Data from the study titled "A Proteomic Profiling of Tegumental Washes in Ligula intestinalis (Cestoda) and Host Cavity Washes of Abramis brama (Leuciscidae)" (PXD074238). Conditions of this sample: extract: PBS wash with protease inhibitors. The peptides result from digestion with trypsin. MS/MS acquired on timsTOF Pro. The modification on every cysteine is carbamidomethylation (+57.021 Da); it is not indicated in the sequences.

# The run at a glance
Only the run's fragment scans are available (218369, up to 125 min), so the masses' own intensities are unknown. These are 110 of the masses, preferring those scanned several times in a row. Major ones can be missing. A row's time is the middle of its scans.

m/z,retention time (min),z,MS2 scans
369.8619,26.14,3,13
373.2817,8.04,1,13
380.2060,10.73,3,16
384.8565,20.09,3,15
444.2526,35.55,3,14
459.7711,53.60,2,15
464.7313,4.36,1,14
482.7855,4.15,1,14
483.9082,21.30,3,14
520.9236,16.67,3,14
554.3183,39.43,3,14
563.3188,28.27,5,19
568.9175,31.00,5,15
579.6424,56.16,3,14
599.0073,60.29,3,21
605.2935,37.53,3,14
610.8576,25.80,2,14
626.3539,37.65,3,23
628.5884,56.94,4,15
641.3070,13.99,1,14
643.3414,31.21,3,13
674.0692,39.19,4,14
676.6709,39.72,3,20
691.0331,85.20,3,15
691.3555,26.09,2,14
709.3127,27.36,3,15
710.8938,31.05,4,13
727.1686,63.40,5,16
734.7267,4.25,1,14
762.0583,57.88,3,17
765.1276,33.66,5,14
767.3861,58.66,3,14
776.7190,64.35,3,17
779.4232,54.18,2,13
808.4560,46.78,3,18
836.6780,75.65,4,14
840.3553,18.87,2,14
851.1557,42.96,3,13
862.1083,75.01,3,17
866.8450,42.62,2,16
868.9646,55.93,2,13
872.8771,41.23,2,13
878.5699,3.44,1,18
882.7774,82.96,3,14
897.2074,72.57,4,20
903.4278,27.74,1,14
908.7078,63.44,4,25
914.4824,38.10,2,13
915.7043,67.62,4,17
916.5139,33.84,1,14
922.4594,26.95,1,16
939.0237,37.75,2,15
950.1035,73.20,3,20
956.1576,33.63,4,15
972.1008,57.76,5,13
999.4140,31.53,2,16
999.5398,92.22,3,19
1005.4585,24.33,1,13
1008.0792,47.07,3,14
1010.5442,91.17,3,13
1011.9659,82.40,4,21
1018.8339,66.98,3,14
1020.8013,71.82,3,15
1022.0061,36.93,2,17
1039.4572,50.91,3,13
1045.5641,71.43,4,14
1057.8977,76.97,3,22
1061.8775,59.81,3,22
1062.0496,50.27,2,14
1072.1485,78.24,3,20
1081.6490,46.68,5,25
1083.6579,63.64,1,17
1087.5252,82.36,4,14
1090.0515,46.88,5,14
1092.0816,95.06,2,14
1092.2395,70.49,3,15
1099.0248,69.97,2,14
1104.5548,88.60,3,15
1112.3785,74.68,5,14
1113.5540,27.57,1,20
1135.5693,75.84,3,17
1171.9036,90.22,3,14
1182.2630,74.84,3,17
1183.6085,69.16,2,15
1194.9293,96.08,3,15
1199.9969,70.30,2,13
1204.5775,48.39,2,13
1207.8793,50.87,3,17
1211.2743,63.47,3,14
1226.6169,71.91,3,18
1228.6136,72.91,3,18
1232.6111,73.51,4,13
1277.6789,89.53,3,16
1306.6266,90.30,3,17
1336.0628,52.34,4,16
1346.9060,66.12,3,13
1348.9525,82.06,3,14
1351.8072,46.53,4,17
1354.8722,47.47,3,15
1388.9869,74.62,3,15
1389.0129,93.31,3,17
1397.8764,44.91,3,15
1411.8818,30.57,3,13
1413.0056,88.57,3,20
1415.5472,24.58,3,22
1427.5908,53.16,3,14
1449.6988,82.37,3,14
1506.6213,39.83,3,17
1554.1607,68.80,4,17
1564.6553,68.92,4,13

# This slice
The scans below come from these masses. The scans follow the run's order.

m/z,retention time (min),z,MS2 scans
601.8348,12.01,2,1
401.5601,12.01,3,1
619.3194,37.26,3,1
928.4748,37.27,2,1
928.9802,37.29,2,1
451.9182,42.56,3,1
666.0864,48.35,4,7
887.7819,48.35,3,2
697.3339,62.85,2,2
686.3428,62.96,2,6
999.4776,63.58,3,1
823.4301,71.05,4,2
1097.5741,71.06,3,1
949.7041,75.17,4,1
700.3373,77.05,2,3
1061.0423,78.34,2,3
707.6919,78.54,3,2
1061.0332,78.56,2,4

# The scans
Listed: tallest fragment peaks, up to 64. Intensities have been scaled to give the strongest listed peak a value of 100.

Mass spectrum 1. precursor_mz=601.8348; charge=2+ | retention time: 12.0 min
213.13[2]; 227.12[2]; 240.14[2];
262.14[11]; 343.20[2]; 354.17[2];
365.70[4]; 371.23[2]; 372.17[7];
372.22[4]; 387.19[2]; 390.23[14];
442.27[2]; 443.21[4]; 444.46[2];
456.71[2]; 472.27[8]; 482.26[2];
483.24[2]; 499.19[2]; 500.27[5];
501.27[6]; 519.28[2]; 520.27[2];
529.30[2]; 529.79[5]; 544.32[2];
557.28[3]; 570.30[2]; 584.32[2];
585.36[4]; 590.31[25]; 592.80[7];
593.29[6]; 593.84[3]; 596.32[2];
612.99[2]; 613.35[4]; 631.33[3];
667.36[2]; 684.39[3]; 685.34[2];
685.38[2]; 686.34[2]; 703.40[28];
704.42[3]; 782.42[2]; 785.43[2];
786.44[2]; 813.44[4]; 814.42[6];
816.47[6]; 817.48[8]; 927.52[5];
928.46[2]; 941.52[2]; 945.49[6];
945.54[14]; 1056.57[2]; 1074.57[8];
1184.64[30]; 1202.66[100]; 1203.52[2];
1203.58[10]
Peaks accounted for: y2 +DK (262.14) | y3 +K (390.23) | y4 +E (519.28) | y5 +A (590.31) | y6 +I (703.40) | y7 +I (816.47) | y8 +E (945.54) | y9 +E (1074.57) | b3 +KEE (387.19) | b4 +I (500.27) | b5 +I (613.35) | b6 +A (684.39) | b7 +E (813.44) | b8 +K (941.52) | b9 +D (1056.57) | y3-H2O (372.22) | y4-H2O (501.27) | y6-H2O (685.38) | y6-H2O++ (343.20) | y8-H2O (927.52) | b2-H2O (240.14) | b4-H2O (482.26) | b4-NH3 (483.24) | b5-NH3 (596.32) | b6-NH3 (667.36) | b9-NH3++ (520.27) | a5 (585.36) | prec (1202.66) | int EEI-H2O (354.17) | int EEI (372.17) | int IAEK (442.27)
Candidate: KEEIIAEKDK
Chance of being right: 0.99
Other candidates: none found

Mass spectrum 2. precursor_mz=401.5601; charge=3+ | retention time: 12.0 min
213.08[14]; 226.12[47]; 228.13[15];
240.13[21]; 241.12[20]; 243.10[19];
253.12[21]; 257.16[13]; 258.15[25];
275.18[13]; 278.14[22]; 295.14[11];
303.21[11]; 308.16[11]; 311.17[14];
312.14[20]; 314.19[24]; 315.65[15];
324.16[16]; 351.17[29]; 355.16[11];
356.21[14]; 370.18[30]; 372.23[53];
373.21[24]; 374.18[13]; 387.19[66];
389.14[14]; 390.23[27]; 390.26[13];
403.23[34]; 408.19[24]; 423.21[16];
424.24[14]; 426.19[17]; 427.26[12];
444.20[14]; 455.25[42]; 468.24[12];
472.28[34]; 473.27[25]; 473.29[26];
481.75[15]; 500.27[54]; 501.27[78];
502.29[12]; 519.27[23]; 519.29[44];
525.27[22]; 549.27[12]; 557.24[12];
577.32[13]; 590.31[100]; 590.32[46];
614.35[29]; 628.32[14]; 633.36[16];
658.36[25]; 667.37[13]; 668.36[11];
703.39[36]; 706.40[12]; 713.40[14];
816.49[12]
Same neutral mass as scan 1, at another charge and at about the same time. Recurring here: scan 1's b3, b4, y3, y4, y5, y6 and y7.
Peaks accounted for: y3 +KDK (390.23) | y4 +E (519.27) | y5 +A (590.31) | y6 +I (703.39) | y7 +I (816.49) | y8++ +E (473.27) | b2 +KE (258.15) | b3 +E (387.19) | b4 +I (500.27) | y3-H2O (372.23) | y3-NH3 (373.21) | y4-H2O (501.27) | b2-H2O (240.13) | b6-NH3 (667.37) | int AEKD (444.20)
Candidate: KEEIIAEKDK
Chance of being right: 0.95
Other candidates: none found

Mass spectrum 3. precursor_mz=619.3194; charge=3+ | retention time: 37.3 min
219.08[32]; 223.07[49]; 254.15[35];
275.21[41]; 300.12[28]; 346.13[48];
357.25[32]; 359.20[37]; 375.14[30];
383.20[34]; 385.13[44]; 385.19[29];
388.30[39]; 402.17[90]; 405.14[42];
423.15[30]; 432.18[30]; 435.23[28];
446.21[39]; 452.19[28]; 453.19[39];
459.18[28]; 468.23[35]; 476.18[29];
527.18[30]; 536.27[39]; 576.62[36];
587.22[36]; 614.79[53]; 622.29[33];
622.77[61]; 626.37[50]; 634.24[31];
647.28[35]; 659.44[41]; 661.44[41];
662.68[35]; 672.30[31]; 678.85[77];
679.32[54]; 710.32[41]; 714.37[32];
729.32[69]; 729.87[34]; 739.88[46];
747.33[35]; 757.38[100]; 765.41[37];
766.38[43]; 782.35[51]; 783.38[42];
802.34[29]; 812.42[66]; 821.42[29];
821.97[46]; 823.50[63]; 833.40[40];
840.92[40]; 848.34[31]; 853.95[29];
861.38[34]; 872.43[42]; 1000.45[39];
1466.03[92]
Peaks accounted for: y2 +KK (275.21) | y3 +L (388.30) | y6 +AVT (659.44) | y14++ (757.38) | y15++ +Q (821.42) | b7 (747.33) | y15-H2O++ (812.42) | b7-H2O (729.32)
Candidate: LTQSADMASEYAVTLKK
Chance of being right: 0.90
Other candidates: none found

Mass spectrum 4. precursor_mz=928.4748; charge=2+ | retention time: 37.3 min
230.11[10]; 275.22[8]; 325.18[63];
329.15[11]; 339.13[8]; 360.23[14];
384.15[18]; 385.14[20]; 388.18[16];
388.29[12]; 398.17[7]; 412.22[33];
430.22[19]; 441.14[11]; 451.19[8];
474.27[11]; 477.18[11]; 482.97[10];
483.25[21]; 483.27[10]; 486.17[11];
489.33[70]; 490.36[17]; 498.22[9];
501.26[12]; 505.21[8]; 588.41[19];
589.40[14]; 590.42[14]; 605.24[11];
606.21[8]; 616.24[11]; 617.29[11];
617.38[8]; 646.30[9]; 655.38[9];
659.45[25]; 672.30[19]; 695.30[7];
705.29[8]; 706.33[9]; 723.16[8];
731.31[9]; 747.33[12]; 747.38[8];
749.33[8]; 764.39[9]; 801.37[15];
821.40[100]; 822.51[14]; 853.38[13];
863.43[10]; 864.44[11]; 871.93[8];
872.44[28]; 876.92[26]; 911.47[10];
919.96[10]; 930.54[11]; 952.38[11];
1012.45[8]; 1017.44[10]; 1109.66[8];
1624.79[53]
The same neutral mass as scan 3, at another charge and at about the same time. Recurring here: scan 3's b7, y3, y6 and y15++.
Peaks accounted for: y3 +LKK (388.29) | y4 +T (489.33) | y5 +V (588.41) | y6 +A (659.45) | y7 +Y (822.51) | y15++ (821.40) | y16++ +T (871.93) | b4 (430.22) | b5 +A (501.26) | b7 +DM (747.33) | y15-NH3 (1624.79) | y16-NH3++ (863.43) | b3-H2O (325.18) | b4-H2O (412.22) | b5-H2O (483.25) | b10-NH3 (1017.44) | prec-NH3++ (919.96) | int TQ (230.11) | int TQSA (388.18)
Candidate: LTQSADMASEYAVTLKK
Chance of being right: 0.99
Other candidates: none found

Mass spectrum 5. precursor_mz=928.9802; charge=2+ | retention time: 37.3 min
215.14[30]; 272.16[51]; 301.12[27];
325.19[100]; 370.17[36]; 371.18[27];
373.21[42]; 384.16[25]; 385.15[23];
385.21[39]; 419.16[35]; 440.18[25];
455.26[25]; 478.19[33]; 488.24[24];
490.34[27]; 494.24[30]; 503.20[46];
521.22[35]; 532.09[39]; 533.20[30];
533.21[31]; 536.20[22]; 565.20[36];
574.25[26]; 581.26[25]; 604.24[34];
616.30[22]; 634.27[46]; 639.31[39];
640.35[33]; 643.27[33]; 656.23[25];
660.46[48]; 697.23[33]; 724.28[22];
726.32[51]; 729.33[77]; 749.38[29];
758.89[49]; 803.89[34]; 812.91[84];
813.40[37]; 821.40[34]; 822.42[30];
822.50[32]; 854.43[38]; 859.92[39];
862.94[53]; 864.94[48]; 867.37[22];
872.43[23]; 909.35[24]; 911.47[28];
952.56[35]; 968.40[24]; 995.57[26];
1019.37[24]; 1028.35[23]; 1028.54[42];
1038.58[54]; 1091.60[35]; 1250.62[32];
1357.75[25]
Peaks accounted for: y7 (822.50) | y9 +SE (1038.58) | y15++ (821.40) | b2 +LT (215.14) | b6 (616.30) | y10-H2O (1091.60) | y15-NH3++ (812.91) | y16-H2O++ (862.94) | b3-H2O (325.19) | b7-H2O (729.33) | int AVT (272.16) | int MASE (419.16)
Candidate: LTQSADMASEYAVTLKK via the M+1 peak
Chance of being right: 0.35
Other candidates: none found

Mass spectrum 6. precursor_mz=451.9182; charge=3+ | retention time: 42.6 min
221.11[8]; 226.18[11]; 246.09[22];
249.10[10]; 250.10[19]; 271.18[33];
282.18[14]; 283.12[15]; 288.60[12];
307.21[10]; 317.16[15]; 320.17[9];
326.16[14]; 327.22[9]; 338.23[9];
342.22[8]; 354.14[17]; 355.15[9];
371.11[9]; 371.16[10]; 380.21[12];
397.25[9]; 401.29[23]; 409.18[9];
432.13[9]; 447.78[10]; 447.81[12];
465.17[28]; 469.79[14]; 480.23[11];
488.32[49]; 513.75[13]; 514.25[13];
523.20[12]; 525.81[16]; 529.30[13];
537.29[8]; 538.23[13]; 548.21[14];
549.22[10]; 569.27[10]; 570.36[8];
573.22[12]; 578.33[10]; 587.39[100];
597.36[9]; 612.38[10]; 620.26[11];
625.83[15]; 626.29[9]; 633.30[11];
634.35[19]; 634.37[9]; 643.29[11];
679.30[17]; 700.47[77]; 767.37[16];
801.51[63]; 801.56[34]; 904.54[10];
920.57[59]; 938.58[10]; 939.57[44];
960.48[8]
Peaks accounted for: y3 +LLR (401.29) | y4 +S (488.32) | y5 +V (587.39) | y6 +L (700.47) | y7 +T (801.51) | y8 +H (938.58) | y8++ (469.79) | b7 (767.37) | y2-NH3 (271.18) | y5-NH3 (570.36) | y6-NH3++ (342.22) | y8-H2O (920.57)
Candidate: AQSEHTLVSLLR
Chance of being right: 0.60
Other candidates: AQSEHTIVSLLR (confidence 0.40)
The I/L forms fit the peaks equally well.

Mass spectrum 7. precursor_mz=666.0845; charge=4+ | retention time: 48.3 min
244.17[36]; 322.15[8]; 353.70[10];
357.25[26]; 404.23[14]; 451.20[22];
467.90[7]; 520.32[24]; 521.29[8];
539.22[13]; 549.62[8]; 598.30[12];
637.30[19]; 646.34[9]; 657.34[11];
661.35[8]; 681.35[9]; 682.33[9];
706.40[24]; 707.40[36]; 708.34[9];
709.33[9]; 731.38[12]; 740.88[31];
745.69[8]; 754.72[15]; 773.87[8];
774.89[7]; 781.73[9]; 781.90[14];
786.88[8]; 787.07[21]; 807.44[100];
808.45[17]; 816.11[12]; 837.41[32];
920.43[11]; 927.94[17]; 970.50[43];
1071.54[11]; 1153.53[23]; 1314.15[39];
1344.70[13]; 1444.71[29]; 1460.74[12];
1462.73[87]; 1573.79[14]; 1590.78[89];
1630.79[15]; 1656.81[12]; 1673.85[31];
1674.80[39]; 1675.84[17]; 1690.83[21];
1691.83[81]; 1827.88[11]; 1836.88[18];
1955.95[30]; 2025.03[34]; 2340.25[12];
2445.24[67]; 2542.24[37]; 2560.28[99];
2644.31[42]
Peaks accounted for: y2 +PK (244.17) | y3 +L (357.25) | y4 +Y (520.32) | y5 +W (706.40) | y5++ (353.70) | y6 +T (807.44) | y6++ (404.23) | y7 +Y (970.50) | y8 +T (1071.54) | y21 (2445.24) | y22 +D (2560.28) | b13++ (681.35) | b14 +T (1462.73) | b15 +Q (1590.78) | b16 +T (1691.83) | b17++ +Y (927.94) | b18 +T (1955.95) | y20-H2O (2340.25) | y22-H2O (2542.24) | b14-H2O (1444.71) | b15-H2O++ (786.88) | b16-H2O (1673.85) | b16-NH3 (1674.80) | b16-H2O++ (837.41) | b17-H2O (1836.88) | int YTW (451.20)
Candidate: TDSPQ[-17.0265]VPLTRPGETQTYTWYLPK
Chance of being right: 0.60
Other candidates: none found

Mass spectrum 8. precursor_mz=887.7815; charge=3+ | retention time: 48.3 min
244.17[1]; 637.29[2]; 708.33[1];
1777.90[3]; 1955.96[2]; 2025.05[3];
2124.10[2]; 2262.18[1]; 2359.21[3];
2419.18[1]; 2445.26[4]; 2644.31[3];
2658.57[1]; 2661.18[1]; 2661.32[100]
Peaks accounted for: y2 +PK (244.17) | y21 (2445.26) | b7 (708.33) | b18 (1955.96) | prec (2661.32)
Candidate: TDSPQ[-17.0265]VPLTRPGETQTYTWYLPK
Chance of being right: 0.20
Other candidates: TDSPQVPLTRPGETQ[-17.0265]TYTWYLPK (confidence 0.10)
Localization is not certain.

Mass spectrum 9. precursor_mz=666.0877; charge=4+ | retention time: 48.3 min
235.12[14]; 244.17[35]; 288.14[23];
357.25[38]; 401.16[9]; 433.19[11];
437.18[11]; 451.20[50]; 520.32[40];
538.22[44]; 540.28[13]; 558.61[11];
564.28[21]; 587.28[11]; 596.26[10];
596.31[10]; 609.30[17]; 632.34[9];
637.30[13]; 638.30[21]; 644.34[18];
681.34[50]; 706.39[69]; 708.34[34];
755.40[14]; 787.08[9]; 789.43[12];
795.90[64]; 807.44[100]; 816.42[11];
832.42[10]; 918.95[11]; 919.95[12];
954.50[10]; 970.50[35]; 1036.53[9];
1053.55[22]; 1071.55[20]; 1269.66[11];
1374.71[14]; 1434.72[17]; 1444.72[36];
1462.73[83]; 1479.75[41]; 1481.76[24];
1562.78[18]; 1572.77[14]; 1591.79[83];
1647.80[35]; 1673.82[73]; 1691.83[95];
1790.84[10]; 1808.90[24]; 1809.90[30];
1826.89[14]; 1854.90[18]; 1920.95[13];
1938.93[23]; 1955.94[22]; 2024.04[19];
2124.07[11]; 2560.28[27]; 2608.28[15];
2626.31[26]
Peaks accounted for: y2 +PK (244.17) | y3 +L (357.25) | y4 +Y (520.32) | y5 +W (706.39) | y6 +T (807.44) | y7 +Y (970.50) | y8 +T (1071.55) | y22 (2560.28) | b4 (401.16) | b13++ (681.34) | b14 +T (1462.73) | b15++ +Q (795.90) | b16 +T (1691.83) | b17 +Y (1854.90) | b18 +T (1955.94) | y6-H2O (789.43) | y8-H2O (1053.55) | b14-H2O (1444.72) | b15-H2O (1572.77) | b16-H2O (1673.82) | b17-H2O++ (918.95) | b18-NH3 (1938.93) | a14 (1434.72) | a17 (1826.89) | int TW (288.14)
Candidate: TDSPQ[-17.0265]VPLTRPGETQTYTWYLPK
Chance of being right: 0.60
Other candidates: none found

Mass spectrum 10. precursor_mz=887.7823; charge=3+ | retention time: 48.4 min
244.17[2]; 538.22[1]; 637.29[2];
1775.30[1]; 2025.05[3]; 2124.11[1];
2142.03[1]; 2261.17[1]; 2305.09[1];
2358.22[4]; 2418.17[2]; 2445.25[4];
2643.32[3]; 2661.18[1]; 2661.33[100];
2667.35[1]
Peaks accounted for: y2 +PK (244.17) | y19 (2261.17) | y20 +P (2358.22) | y21 +S (2445.25) | b19 (2142.03) | b20 +Y (2305.09) | b21 +L (2418.17) | prec (2661.33)
Candidate: TDSPQ[-17.0265]VPLTRPGETQTYTWYLPK
Chance of being right: 0.15
Other candidates: TDSPQVPLTRPGETQ[-17.0265]TYTWYLPK (confidence 0.15)
Localization is not certain.

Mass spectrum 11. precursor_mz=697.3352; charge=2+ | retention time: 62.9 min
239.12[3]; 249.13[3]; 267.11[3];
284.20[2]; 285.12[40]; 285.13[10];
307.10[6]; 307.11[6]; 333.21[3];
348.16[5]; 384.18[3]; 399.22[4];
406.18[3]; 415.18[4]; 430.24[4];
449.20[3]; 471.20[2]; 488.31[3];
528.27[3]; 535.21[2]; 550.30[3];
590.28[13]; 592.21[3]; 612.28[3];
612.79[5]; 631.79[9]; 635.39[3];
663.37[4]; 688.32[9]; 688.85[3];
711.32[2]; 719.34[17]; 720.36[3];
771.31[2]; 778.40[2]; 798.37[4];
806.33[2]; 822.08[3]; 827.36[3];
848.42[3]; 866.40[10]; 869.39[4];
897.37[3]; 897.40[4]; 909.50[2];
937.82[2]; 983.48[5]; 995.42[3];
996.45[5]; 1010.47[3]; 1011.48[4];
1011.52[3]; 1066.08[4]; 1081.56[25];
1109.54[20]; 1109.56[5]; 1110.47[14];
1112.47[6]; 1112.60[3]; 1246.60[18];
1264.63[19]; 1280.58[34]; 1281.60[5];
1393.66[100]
Peaks accounted for: y2 +HE (285.12) | y3 +V (384.18) | y6 +E[+21.9819]AL (719.34) | y7 +F (866.40) | y9 +DE (1110.47) | y10++ +I (612.28) | y11 +G (1280.58) | b3 +IGI (284.20) | b4 +D (399.22) | b5 +E (528.27) | b8 +FE[+21.9819]A (897.40) | b9 +L (1010.47) | b10 +V (1109.56) | b11 +H (1246.60) | y2-H2O (267.11) | y5-H2O (550.30) | y11-H2O++ (631.79) | a10 (1081.56) | prec-H2O++ (688.32) | prec (1393.66) | int GIDE (415.18)
Candidate: IGIDEFEALVHE + a sodium ion in place of a proton (+21.982 Da) (site open)
Chance of being right: 0.90
Other candidates: none found

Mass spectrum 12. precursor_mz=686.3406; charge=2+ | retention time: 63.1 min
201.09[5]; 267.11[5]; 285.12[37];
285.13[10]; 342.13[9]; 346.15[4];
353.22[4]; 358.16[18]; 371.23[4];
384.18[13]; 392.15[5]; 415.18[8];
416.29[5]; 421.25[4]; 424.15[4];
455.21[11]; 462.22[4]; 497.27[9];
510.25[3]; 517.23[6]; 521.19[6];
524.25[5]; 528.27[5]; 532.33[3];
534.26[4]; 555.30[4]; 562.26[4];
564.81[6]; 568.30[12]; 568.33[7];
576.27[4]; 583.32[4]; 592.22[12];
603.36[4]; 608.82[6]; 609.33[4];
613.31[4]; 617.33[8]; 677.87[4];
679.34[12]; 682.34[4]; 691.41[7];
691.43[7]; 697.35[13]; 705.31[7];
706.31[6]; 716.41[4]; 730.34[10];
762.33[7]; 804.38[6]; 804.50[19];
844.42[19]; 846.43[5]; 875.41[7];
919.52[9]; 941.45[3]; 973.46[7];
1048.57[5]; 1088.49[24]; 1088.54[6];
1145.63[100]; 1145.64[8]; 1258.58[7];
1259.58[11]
Relative to scan 11, the neutral mass is about 21.99 Da lighter. The peaks in common include that scan's b5, y2 and y3. Moved by the same mass: that scan's b8 to 875.41, y6 to 697.35, y7 to 844.42, y9 to 1088.49, y11 to 1258.58.
Peaks accounted for: y2 +HE (285.12) | y3 +V (384.18) | y4 +L (497.27) | y5 +A (568.30) | y6 +E (697.35) | y7 +F (844.42) | y8 +E (973.46) | y9 +D (1088.49) | y11 +GI (1258.58) | b5 (528.27) | b7 +FE (804.38) | b8 +A (875.41) | y2-H2O (267.11) | y6-H2O (679.34) | b5-H2O (510.25) | int IDE (358.16) | int DEF (392.15)
Candidate: IGIDEFEALVHE
Chance of being right: 0.99
Other candidates: none found

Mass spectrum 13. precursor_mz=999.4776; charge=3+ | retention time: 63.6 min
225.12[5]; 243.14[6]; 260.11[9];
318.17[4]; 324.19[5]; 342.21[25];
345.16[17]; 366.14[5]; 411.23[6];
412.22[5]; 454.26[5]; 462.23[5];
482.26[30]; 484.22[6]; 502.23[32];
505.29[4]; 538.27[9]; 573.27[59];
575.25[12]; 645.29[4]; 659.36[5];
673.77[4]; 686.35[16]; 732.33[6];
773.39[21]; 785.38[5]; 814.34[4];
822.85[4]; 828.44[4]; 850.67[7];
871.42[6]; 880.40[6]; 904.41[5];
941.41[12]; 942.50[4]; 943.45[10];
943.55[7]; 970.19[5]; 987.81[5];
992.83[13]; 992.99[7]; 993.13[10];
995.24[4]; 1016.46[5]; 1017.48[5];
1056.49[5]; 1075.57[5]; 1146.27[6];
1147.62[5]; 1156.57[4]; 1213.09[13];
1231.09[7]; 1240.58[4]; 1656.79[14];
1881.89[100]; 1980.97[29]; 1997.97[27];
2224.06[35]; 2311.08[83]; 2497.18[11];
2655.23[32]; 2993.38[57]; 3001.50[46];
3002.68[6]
Peaks accounted for: y9 (1075.57) | y9++ (538.27) | y16 (1881.89) | y17 +V (1980.97) | y19 +NE (2224.06) | y20 +S (2311.08) | y23 +CAI (2655.23) | b2 +[+42.0106]-SL (243.14) | b3 +V (342.21) | b4 +C (502.23) | b5 +A (573.27) | b6 +I (686.35) | b7 +S (773.39) | b9 +NE (1016.46) | b2-H2O (225.12) | b3-H2O (324.19) | b4-H2O (484.22) | int VC (260.11) | int CAI (345.16)
Candidate: [+42.0106]-SLVCAISNEVPEHPCVSPVSNQVFER
Chance of being right: 0.90
Other candidates: none found

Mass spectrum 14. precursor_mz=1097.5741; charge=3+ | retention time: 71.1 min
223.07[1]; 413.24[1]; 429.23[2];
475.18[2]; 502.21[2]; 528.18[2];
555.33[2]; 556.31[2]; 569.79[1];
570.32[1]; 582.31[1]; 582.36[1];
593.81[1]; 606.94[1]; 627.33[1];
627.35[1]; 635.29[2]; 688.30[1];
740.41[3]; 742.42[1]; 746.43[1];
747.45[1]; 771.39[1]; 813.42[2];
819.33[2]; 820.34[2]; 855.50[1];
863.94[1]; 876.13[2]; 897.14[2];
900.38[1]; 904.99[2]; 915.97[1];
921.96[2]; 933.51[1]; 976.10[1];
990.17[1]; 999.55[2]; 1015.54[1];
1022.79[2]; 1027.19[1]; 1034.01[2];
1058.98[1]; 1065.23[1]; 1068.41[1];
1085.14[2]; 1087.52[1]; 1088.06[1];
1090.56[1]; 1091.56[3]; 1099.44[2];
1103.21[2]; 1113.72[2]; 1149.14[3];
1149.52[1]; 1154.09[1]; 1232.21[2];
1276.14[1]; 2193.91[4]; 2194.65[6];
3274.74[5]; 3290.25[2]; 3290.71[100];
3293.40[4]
Peaks accounted for: y10++ (593.81) | y19++ (1154.09) | y21++ +ML (1276.14) | b5 (570.32) | b7 +VA (740.41) | y5-NH3 (582.36) | prec-H2O+++ (1091.56) | prec (3290.71)
Candidate: VILEDVAMLQIKPDQFTYTSDHFPTILR
Chance of being right: 0.60
Other candidates: none found

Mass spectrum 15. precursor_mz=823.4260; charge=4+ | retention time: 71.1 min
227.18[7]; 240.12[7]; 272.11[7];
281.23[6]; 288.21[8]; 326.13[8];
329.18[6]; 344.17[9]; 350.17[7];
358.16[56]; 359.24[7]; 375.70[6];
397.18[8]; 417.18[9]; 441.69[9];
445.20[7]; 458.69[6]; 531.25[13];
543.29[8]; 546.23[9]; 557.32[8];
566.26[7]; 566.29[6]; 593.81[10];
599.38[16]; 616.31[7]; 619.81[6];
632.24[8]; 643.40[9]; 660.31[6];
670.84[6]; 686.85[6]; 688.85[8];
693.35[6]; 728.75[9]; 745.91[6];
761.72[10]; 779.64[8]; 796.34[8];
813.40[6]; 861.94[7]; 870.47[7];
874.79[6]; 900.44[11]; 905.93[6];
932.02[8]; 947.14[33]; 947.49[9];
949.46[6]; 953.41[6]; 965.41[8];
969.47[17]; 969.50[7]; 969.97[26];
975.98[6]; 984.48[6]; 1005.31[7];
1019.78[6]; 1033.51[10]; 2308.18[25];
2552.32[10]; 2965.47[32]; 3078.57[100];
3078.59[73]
Peaks accounted for: y2 +LR (288.21) | y5 +PTI (599.38) | y9++ (543.29) | y10++ +T (593.81) | y16++ (969.47) | y17++ +K (1033.51) | y22+++ (874.79) | y25 +EDV (2965.47) | y26 +L (3078.57) | int LED (358.16) | int DVAM (417.18)
Candidate: VILEDVAMLQIKPDQFTYTSDHFPTILR
Chance of being right: 0.90
Other candidates: none found

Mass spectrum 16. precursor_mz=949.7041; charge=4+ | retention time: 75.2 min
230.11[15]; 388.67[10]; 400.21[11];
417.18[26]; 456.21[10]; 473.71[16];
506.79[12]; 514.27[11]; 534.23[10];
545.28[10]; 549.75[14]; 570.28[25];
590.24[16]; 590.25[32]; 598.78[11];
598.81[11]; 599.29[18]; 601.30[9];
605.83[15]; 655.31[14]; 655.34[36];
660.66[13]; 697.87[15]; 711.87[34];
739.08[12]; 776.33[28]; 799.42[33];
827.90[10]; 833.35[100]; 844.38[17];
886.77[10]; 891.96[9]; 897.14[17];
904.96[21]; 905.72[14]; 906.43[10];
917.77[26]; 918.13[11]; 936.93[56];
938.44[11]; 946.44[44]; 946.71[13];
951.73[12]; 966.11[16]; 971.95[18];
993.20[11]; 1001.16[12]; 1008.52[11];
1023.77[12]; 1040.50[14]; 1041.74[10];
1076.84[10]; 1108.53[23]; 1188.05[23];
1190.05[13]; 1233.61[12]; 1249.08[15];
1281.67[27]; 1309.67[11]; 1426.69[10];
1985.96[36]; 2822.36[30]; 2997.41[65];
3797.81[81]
Peaks accounted for: y5 (590.25) | y6 +W (776.33) | y6++ (388.67) | y7 +G (833.35) | y7++ (417.18) | y8 +L (946.44) | y8++ (473.71) | y16++ (936.93) | y17 +L (1985.96) | y26 (2997.41) | b7 (799.42) | b7++ (400.21) | b10++ +PDQ (570.28) | b11++ +G (598.78) | b12 +L (1309.67) | b12++ (655.34) | b13++ +L (711.87) | b24+++ (917.77) | a12 (1281.67) | int DPDK (456.21)
Candidate: VMRPTDVPDQGLLCDLLWADPDKDVLGWGENDR
Chance of being right: 0.90
Other candidates: none found

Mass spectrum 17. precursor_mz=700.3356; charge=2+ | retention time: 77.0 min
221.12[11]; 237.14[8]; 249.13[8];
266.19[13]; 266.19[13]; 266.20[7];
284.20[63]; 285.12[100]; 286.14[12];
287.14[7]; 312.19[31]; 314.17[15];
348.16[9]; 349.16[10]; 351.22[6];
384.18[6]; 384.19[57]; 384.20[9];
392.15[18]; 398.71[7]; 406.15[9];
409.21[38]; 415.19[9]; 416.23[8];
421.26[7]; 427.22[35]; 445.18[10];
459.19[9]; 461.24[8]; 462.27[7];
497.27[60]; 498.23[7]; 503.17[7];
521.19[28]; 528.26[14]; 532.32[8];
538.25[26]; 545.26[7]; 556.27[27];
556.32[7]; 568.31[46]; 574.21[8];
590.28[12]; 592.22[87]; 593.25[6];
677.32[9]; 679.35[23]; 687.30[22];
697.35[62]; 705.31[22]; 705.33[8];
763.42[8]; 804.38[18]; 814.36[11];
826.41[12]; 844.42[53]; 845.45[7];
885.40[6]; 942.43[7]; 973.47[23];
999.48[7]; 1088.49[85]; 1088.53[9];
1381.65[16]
Compared with scan 12, the neutral mass is about 27.99 Da heavier. The peaks in common include that scan's y2, y3, y4, y5, y6, y7, y8 and y9. Shifted by that mass: that scan's b5 to 556.27.
Peaks accounted for: y2 +HE (285.12) | y3 +V (384.19) | y4 +L (497.27) | y5 +A (568.31) | y6 +E (697.35) | y7 +F (844.42) | y8 +E (973.47) | y9 +D (1088.49) | b3 +[+27.9949]-IGI (312.19) | b4 +D (427.22) | b5 +E (556.27) | y6-H2O (679.35) | y7-H2O (826.41) | b4-H2O (409.21) | b5-H2O (538.25) | b7-H2O (814.36) | b8-H2O (885.40) | a3 (284.20) | a5 (528.26) | int VH (237.14) | int GID (286.14) | int EAL (314.17) | int FEA (348.16) | int DEF (392.15) | int GIDE (415.19) | int FEAL (461.24) | int DEFE (521.19)
Candidate: [+27.9949]-IGIDEFEALVHE
Chance of being right: 0.80
Other candidates: none found

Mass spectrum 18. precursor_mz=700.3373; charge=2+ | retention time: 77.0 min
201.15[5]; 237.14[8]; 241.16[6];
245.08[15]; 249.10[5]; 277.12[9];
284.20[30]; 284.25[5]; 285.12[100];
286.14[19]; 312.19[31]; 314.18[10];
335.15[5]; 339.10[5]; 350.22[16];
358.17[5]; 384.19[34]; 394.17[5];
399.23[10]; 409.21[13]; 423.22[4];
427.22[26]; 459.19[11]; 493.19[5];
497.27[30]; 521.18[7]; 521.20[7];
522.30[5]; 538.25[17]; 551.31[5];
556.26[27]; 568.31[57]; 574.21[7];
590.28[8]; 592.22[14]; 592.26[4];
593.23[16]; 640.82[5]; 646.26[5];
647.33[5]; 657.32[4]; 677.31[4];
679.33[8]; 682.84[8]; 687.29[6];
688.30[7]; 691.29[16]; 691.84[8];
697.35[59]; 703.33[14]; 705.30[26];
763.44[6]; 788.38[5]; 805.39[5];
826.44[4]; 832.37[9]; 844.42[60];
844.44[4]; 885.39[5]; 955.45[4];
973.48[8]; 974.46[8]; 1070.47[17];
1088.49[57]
Compared with scan 12, this peptide measures about 27.99 Da heavier. Shared peaks include that scan's y2, y3, y4, y5, y6, y7, y8 and y9. Shifted by that mass: scan 12's b5 to 556.26, b7 to 832.37.
Peaks accounted for: y2 +HE (285.12) | y3 +V (384.19) | y4 +L (497.27) | y5 +A (568.31) | y6 +E (697.35) | y7 +F (844.42) | y8 +E (973.48) | y9 +D (1088.49) | b3 +[+27.9949]-IGI (312.19) | b4 +D (427.22) | b5 +E (556.26) | b6 +F (703.33) | b7 +E (832.37) | y8-H2O (955.45) | y9-H2O (1070.47) | b4-H2O (409.21) | b5-H2O (538.25) | b8-H2O (885.39) | a3 (284.20) | a4 (399.23) | prec-NH3++ (691.84) | int VH (237.14) | int DE (245.08) | int EF (277.12) | int GID (286.14) | int LVH (350.22)
Candidate: [+27.9949]-IGIDEFEALVHE
Chance of being right: 0.85
Other candidates: none found

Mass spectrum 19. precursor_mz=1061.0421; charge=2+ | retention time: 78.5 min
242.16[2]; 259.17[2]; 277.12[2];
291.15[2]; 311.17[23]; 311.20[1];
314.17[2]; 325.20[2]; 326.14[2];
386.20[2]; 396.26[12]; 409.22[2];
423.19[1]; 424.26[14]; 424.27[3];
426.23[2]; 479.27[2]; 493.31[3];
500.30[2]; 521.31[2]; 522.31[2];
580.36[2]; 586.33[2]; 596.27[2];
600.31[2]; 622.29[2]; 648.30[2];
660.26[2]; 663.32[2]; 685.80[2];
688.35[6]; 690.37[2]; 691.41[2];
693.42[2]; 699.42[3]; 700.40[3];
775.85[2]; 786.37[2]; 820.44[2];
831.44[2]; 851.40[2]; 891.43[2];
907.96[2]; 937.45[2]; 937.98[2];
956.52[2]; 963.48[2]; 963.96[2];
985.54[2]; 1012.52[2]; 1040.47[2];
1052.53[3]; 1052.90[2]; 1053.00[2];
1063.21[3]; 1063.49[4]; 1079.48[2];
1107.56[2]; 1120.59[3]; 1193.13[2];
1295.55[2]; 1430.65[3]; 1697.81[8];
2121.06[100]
Peaks accounted for: y6 (688.35) | y12 (1430.65) | y15 +PGI (1697.81) | y18++ +VNL (1012.52) | b3 +PVN (311.17) | b4 +L (424.26) | b5 +P (521.31) | b7 +GI (691.41) | a4 (396.26) | prec-NH3++ (1052.53) | prec (2121.06)
Candidate: PVNLPGIYEFTAMGLLDDR
Chance of being right: 0.45
Other candidates: none found

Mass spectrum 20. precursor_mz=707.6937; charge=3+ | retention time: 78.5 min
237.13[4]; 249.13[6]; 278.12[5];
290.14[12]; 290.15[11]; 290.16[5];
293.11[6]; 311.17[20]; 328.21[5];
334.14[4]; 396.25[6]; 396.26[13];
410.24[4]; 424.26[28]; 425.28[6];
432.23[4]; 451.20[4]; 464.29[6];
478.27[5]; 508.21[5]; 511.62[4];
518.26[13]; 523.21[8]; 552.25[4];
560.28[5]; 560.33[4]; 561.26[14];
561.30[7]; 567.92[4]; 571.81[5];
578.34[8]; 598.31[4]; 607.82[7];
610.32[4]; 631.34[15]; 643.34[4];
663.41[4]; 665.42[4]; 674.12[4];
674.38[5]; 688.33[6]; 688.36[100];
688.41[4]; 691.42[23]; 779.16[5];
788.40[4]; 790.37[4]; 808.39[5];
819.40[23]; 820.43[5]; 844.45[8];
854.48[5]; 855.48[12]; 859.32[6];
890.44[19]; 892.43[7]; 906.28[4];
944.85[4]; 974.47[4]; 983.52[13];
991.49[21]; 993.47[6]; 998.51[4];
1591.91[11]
Peaks accounted for: y2 +DR (290.15) | y4 +LD (518.26) | y5 +L (631.34) | y6 +G (688.36) | y7 +M (819.40) | y8 +A (890.44) | y9 +T (991.49) | b3 +PVN (311.17) | b4 +L (424.26) | b7 +PGI (691.42) | b8 +Y (854.48) | b9 +E (983.52) | y9-NH3 (974.47) | y10-NH3++ (561.26) | b6-NH3 (561.30) | b7-NH3 (674.38) | a4 (396.26) | int FT (249.13) | int YE (293.11) | int FTAM (451.20)
Candidate: PVNLPGIYEFTAMGLLDDR
Chance of being right: 0.99
Other candidates: none found

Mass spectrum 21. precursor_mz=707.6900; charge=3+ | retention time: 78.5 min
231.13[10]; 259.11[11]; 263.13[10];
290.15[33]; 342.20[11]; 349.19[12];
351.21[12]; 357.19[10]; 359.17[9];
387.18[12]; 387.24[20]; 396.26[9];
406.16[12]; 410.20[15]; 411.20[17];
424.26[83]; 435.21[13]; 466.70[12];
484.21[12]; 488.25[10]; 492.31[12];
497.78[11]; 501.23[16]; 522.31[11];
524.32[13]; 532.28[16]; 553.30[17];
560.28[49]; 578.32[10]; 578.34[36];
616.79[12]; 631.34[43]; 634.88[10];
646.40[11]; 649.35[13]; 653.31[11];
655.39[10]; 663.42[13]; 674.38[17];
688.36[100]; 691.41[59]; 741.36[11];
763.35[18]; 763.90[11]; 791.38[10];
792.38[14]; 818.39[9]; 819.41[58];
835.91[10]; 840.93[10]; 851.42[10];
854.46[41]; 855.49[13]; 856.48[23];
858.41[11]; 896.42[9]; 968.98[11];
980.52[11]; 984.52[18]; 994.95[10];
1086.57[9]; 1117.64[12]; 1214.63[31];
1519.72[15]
Same precursor as scan 20 and at about the same time. The peaks in common include scan 20's b4, b7, y2, y5, y6 and y7.
Peaks accounted for: y2 +DR (290.15) | y5 +LLD (631.34) | y6 +G (688.36) | y7 +M (819.41) | y7++ (410.20) | b4 (424.26) | b6 +PG (578.32) | b7 +I (691.41) | y4-NH3 (501.23) | y14-NH3++ (792.38) | b7-NH3 (674.38) | b11-NH3 (1214.63) | a4 (396.26) | a7 (663.42) | int LLD (342.20)
Candidate: PVNLPGIYEFTAMGLLDDR
Chance of being right: 0.90
Other candidates: none found

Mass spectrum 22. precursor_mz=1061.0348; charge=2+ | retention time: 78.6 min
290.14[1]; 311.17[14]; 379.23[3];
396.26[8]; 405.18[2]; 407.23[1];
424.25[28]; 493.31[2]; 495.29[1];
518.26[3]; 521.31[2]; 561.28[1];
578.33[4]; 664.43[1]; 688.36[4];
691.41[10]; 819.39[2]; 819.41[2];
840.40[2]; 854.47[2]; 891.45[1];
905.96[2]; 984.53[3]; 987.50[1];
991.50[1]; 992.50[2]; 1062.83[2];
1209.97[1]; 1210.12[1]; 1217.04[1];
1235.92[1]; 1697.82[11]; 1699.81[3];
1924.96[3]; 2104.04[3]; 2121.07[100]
Same neutral mass as scan 20, in a different charge state and at about the same time. Shared peaks include that scan's b4, b7, b8, y2, y4, y6, y7 and y9.
Peaks accounted for: y2 +DR (290.14) | y3 +D (405.18) | y4 +L (518.26) | y6 +GL (688.36) | y7 +M (819.41) | y9 +TA (991.50) | y15 (1697.82) | y16++ +L (905.96) | y17 +N (1924.96) | b3 +PVN (311.17) | b4 +L (424.25) | b5 +P (521.31) | b6 +G (578.33) | b7 +I (691.41) | b8 +Y (854.47) | y10-NH3++ (561.28) | y15-H2O++ (840.40) | b4-NH3 (407.23) | a4 (396.26) | a5 (493.31) | prec (2121.07)
Candidate: PVNLPGIYEFTAMGLLDDR
Chance of being right: 0.99
Other candidates: none found

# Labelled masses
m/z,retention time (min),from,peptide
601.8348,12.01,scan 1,KEEIIAEKDK
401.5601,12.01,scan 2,KEEIIAEKDK
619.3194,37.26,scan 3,LTQSADMASEYAVTLKK
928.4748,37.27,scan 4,LTQSADMASEYAVTLKK
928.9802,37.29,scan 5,LTQSADMASEYAVTLKK via the M+1 peak (only a guess)
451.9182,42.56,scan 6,AQSEHTLVSLLR (I or L uncertain)
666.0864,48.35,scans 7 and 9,TDSPQ[-17.0265]VPLTRPGETQTYTWYLPK (uncertain)
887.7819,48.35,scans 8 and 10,TDSPQ[-17.0265]VPLTRPGETQTYTWYLPK (only a guess)
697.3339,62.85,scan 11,IGIDEFEALVHE with a sodium ion in place of a proton (+21.982 Da); the site is not settled
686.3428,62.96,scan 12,IGIDEFEALVHE
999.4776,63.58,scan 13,[+42.0106]-SLVCAISNEVPEHPCVSPVSNQVFER
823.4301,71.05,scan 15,VILEDVAMLQIKPDQFTYTSDHFPTILR
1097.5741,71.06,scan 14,VILEDVAMLQIKPDQFTYTSDHFPTILR (uncertain)
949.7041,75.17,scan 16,VMRPTDVPDQGLLCDLLWADPDKDVLGWGENDR
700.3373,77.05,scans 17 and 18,[+27.9949]-IGIDEFEALVHE
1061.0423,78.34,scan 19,PVNLPGIYEFTAMGLLDDR (only a guess)
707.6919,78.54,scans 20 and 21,PVNLPGIYEFTAMGLLDDR
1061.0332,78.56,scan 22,PVNLPGIYEFTAMGLLDDR